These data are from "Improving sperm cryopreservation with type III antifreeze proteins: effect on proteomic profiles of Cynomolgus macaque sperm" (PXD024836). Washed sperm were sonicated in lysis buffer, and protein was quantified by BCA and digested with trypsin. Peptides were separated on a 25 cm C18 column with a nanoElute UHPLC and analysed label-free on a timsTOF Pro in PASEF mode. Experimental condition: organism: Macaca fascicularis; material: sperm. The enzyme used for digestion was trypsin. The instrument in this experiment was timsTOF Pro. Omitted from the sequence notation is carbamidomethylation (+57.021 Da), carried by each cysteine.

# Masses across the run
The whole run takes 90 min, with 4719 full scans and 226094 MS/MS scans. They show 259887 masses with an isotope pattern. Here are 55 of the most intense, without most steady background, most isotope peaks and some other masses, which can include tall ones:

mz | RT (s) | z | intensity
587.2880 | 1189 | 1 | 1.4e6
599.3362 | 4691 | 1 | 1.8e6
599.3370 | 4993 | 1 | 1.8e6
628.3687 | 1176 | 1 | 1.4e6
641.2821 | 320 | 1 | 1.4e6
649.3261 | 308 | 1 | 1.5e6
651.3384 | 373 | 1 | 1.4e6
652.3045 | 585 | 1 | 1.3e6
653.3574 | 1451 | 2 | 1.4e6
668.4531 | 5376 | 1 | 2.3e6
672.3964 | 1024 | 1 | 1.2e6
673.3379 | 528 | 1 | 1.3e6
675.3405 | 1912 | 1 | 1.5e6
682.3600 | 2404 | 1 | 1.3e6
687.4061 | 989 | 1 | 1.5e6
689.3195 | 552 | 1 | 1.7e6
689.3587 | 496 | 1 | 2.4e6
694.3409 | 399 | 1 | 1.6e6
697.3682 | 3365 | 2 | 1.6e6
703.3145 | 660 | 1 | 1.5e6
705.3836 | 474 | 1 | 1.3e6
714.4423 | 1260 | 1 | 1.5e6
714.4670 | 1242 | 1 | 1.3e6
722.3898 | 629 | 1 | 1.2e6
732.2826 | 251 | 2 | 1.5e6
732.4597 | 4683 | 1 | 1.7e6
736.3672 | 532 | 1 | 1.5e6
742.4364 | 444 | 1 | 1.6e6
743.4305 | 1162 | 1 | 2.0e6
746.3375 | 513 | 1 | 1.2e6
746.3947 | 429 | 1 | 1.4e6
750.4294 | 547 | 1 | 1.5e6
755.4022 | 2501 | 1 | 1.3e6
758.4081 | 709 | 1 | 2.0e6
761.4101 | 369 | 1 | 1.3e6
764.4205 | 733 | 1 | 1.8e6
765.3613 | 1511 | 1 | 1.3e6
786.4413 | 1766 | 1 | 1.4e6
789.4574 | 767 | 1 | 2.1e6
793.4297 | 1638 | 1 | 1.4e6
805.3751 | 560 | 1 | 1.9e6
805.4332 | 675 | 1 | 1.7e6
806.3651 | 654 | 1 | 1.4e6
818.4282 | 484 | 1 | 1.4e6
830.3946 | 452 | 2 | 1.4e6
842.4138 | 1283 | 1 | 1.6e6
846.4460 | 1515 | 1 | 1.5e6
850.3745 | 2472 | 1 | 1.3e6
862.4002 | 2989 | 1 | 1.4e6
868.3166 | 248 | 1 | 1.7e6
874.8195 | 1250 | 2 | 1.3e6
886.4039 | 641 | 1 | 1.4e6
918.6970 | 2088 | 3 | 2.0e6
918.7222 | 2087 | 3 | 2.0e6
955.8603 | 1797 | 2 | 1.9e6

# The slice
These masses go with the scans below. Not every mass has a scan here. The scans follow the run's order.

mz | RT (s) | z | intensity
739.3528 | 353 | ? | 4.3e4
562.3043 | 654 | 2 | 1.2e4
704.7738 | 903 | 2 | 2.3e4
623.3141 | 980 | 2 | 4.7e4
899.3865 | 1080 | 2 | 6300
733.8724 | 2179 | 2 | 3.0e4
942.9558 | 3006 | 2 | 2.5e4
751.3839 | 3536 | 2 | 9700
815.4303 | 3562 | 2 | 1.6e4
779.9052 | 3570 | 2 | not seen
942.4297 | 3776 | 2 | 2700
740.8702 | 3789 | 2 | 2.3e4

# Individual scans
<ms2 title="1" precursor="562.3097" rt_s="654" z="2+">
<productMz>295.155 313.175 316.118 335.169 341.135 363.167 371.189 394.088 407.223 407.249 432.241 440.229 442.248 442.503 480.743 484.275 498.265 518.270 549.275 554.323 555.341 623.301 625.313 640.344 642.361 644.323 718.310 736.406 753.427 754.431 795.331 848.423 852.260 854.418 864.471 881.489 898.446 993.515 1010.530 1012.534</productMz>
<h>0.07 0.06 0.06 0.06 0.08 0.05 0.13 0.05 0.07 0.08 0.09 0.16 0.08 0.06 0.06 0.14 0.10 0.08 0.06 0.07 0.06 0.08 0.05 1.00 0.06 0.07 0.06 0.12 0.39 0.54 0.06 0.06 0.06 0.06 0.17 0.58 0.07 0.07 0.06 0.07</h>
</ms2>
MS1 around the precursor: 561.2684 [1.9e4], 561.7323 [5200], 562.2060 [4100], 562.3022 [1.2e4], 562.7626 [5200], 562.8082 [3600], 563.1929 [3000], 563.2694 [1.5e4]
Possible peptides:
- LEQLSLQHR | 90%
Peak labels:
640.344,y5
881.489,y7
753.427,y6
864.471,y7-NH3
440.229,y3
484.275,b4
371.189,b3
736.406,y6-NH3
432.241,y7-H2O²⁺
993.515,y8-NH3
295.155,y2-NH3
1010.530,y8

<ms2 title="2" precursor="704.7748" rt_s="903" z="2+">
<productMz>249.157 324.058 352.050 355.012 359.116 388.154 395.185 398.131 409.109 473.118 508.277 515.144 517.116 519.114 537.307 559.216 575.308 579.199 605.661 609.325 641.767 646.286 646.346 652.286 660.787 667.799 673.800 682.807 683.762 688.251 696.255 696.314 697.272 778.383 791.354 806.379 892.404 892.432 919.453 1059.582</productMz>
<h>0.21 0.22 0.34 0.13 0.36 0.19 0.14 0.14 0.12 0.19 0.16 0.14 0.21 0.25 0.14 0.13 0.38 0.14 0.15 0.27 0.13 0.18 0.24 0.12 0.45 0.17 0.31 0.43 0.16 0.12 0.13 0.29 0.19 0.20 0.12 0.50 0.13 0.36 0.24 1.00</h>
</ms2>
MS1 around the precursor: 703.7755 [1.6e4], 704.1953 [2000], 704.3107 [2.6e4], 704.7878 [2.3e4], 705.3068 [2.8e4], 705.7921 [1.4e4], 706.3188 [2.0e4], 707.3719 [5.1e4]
Possible peptides: no peptide assigned

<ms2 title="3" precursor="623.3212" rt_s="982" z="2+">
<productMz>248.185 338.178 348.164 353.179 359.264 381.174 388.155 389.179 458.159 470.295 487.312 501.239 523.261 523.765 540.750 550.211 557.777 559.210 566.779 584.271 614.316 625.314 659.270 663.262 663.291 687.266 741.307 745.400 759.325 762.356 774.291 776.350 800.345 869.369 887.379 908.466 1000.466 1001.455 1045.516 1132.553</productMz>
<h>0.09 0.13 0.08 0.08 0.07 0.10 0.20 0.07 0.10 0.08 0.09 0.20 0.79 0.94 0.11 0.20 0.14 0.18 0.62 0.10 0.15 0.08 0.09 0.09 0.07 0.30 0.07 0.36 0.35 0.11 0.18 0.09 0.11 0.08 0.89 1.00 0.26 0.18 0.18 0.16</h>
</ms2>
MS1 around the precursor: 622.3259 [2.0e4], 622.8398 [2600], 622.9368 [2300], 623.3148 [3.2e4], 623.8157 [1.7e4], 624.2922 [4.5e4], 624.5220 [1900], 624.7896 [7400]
Possible peptides:
- ISHYEEQLVK | 99%
Peak labels:
908.466,y7
523.765,y8²⁺ iso1
887.379,b7
523.261,y8²⁺
566.779,y9²⁺
745.400,y6
759.325,b6
1000.466,b8
550.211,YEEQ internal
388.155,SHY internal
501.239,b4
1045.516,y8
559.210,HYEE internal
1132.553,y9
614.316,prec-H2O²⁺
557.777,y9-H2O²⁺
338.178,b3
487.312,y4
869.369,b7-H2O
470.295,y4-NH3
359.264,y3
741.307,b6-H2O

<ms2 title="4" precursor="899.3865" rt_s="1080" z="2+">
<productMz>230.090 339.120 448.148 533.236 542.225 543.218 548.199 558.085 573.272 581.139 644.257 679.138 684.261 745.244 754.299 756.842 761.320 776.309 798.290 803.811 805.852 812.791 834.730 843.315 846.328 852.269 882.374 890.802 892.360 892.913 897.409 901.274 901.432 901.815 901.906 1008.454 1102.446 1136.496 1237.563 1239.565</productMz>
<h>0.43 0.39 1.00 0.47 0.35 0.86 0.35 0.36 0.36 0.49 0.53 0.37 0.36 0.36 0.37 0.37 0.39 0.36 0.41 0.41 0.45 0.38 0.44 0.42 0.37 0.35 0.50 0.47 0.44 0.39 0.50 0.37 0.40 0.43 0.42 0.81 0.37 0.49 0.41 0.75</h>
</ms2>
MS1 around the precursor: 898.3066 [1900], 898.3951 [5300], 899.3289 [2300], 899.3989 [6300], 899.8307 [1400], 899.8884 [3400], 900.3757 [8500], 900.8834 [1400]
Possible peptides:
- EGTCITQNSQQCMLK | 60%
Peak labels:
448.148,b4
543.218,b5-H2O
1008.454,y8
1136.496,y9
1237.563,y10
1102.446,b10-NH3
548.199,QQCM internal

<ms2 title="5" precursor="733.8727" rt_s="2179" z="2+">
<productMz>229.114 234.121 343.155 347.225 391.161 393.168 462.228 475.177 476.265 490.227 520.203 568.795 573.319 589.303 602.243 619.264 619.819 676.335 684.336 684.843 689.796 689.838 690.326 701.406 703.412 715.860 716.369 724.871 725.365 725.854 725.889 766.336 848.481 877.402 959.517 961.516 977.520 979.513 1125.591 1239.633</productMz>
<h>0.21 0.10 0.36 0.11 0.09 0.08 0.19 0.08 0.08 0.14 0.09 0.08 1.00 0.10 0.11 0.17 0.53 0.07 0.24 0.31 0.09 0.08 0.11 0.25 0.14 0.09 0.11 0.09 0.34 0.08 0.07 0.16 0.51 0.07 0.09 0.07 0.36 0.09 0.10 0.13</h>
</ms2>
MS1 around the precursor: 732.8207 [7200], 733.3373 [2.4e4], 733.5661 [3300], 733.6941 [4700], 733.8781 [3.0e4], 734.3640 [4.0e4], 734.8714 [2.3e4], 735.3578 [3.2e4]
Possible peptides:
- VENFEFKPELSK | 99%
Peak labels:
573.319,y5
619.819,y10²⁺
848.481,y7
977.520,y8
343.155,b3
725.365,prec-NH3²⁺
684.843,y11²⁺ iso1
701.406,y6
684.336,y11²⁺
229.114,b2
462.228,a4
619.264,b5
766.336,b6
490.227,b4
347.225,y3
602.243,b5-NH3
724.871,prec-H2O²⁺
959.517,y8-H2O
476.265,y4
877.402,b7-NH3

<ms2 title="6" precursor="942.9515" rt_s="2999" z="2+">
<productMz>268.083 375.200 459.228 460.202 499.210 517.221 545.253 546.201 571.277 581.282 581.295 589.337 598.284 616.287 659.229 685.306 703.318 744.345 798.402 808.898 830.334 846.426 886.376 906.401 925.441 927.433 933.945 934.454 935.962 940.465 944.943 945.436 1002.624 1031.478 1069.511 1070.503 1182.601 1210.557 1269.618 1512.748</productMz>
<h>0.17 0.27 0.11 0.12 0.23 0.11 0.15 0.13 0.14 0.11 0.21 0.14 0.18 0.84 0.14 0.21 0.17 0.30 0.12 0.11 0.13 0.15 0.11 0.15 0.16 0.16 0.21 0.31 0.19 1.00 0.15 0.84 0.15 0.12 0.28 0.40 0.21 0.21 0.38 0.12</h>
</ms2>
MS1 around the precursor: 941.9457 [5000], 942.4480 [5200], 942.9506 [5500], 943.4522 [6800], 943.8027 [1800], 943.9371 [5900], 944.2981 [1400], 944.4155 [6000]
Possible peptides:
- AAETSGVSLEPVYSEAFK | 99%
Peak labels:
940.465,y8
616.287,b7
945.436,b10
1269.618,y11
934.454,prec-NH3²⁺
744.345,y6
1069.511,y9
499.210,b6-H2O
933.945,prec-H2O²⁺
685.306,b8-H2O
581.295,y5
1182.601,y10
598.284,b7-H2O
703.318,b8
927.433,b10-H2O
798.402,b9-H2O
460.202,b5
1512.748,y14
517.221,b6

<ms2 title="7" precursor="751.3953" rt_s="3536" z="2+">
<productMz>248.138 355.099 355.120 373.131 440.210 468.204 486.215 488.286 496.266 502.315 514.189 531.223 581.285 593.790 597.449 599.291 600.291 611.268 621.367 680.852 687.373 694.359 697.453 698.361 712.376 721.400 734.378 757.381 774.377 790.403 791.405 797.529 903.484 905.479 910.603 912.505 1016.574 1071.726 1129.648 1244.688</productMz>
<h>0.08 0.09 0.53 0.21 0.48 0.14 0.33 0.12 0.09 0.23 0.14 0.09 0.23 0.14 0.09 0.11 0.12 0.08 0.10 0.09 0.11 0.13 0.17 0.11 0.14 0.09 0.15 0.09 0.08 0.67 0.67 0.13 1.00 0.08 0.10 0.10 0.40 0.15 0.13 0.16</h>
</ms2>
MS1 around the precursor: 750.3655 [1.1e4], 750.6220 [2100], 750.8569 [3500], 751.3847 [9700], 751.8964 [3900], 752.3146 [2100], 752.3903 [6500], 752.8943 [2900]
Possible peptides:
- EQDLLLCQLELK | 99%
Peak labels:
903.484,y7
791.405,y6 iso1
790.403,y6
355.120,b3-H2O
1016.574,y8
486.215,b4
502.315,y4
581.285,b5-H2O
373.131,b3
1244.688,y10
712.376,b6
468.204,b4-H2O
694.359,b6-H2O
1129.648,y9
599.291,b5

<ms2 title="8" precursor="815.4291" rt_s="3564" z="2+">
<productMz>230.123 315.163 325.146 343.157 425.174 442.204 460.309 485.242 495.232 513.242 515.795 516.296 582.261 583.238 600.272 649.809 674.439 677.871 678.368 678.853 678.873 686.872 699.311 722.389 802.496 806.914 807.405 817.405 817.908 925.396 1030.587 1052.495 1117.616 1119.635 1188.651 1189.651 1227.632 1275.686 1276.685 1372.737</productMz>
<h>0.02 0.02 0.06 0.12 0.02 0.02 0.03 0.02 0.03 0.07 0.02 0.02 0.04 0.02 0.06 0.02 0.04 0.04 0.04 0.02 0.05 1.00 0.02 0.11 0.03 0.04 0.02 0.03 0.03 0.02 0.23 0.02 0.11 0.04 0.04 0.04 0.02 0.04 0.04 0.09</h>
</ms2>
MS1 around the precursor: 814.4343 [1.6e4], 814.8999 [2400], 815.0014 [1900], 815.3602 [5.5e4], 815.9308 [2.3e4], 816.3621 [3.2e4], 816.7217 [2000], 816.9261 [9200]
Possible peptides:
- WAPSASPMQTLSIIK | 99%
Peak labels:
686.872,y13²⁺
1030.587,y9
343.157,PSAS internal
1117.616,y10
722.389,y14²⁺
1372.737,y13
513.242,b5
600.272,b6
678.873,y13-H2O²⁺ iso2
678.368,y13-H2O²⁺ iso1
674.439,y6
806.914,prec-NH3²⁺
1189.651,y11 iso1
1276.685,y12 iso1
677.871,y13-H2O²⁺
1188.651,y11
582.261,b6-H2O
1275.686,y12
802.496,y7
460.309,y4
495.232,b5-H2O
442.204,b4
516.296,y9²⁺ iso1
485.242,a5
515.795,y9²⁺

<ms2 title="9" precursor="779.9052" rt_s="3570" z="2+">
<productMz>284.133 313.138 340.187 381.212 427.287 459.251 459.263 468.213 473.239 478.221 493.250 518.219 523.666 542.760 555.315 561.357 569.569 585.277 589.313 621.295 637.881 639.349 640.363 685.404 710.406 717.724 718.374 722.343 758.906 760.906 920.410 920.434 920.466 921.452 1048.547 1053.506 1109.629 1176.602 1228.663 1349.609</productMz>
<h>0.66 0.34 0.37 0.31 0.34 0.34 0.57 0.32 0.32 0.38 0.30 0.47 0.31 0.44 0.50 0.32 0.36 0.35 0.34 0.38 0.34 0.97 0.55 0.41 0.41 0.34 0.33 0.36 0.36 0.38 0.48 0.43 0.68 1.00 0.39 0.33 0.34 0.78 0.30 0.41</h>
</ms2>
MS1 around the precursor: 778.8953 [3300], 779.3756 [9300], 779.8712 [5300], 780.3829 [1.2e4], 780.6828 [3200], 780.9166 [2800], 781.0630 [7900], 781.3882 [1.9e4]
Possible peptides:
- PWVQKPIIFDCR | 85%
Peak labels:
639.349,b5
1176.602,y9
920.466,y7
284.133,b2
555.315,b9²⁺
1048.547,y8
1109.629,b9
493.250,b4-H2O

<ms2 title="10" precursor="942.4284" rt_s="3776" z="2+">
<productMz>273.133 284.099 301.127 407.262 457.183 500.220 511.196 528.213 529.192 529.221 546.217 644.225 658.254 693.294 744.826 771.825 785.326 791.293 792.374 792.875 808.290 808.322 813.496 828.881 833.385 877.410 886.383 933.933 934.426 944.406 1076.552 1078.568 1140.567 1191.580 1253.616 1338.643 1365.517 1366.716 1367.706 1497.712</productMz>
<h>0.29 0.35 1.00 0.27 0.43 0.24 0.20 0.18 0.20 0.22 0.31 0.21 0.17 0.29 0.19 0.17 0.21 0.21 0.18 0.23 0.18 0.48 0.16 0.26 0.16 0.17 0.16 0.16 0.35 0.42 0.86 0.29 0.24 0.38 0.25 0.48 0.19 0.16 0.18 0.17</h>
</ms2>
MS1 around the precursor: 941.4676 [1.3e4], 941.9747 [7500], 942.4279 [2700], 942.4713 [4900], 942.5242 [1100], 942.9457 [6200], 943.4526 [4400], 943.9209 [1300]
Possible peptides:
- NWSSAFDPNSEEIIFK | 90%
Peak labels:
301.127,b2
1076.552,y9
1338.643,y11
808.322,b7
457.183,b4-H2O
1191.580,y10
284.099,b2-NH3
273.133,a2
693.294,b6
407.262,y3
792.875,y14²⁺ iso1
791.293,b7-NH3
528.213,b5-H2O
792.374,y14²⁺

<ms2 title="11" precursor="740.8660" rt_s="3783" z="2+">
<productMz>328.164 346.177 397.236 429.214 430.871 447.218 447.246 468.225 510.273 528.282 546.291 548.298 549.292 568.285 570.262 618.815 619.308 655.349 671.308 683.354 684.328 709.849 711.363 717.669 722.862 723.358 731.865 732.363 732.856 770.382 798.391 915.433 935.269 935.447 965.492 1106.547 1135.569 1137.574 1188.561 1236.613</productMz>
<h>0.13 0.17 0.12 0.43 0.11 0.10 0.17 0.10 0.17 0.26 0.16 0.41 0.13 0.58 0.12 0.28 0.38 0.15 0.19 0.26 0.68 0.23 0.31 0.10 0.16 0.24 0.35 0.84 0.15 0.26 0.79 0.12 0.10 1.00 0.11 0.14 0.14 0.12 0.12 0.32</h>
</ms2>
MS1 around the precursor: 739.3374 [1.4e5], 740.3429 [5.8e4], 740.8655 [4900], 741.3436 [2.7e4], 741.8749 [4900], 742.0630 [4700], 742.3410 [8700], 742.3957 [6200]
Possible peptides:
- LMTTVHSYTATQK | 99%
Peak labels:
935.447,y8
732.363,prec-NH3²⁺
798.391,y7
684.328,y12²⁺
568.285,y10²⁺
429.214,b4-H2O
548.298,y5
731.865,prec-H2O²⁺
1236.613,y11
711.363,y6
618.815,y11²⁺
528.282,b5-H2O
770.382,b7
683.354,b6
447.246,y4
346.177,b3
546.291,b5
655.349,a6
1135.569,y10
328.164,b3-H2O
1188.561,b11-H2O
915.433,b8-H2O
468.225,y8²⁺
447.218,b4

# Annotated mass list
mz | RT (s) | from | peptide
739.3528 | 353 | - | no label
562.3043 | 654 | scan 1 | LEQLSLQHR
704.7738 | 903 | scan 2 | no label
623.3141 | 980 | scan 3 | ISHYEEQLVK
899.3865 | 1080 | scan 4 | EGTCITQNSQQCMLK (uncertain)
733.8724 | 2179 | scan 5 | VENFEFKPELSK
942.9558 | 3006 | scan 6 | AAETSGVSLEPVYSEAFK
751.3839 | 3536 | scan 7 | EQDLLLCQLELK
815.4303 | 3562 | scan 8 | WAPSASPMQTLSIIK
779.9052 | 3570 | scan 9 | PWVQKPIIFDCR
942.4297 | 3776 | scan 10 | NWSSAFDPNSEEIIFK
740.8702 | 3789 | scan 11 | LMTTVHSYTATQK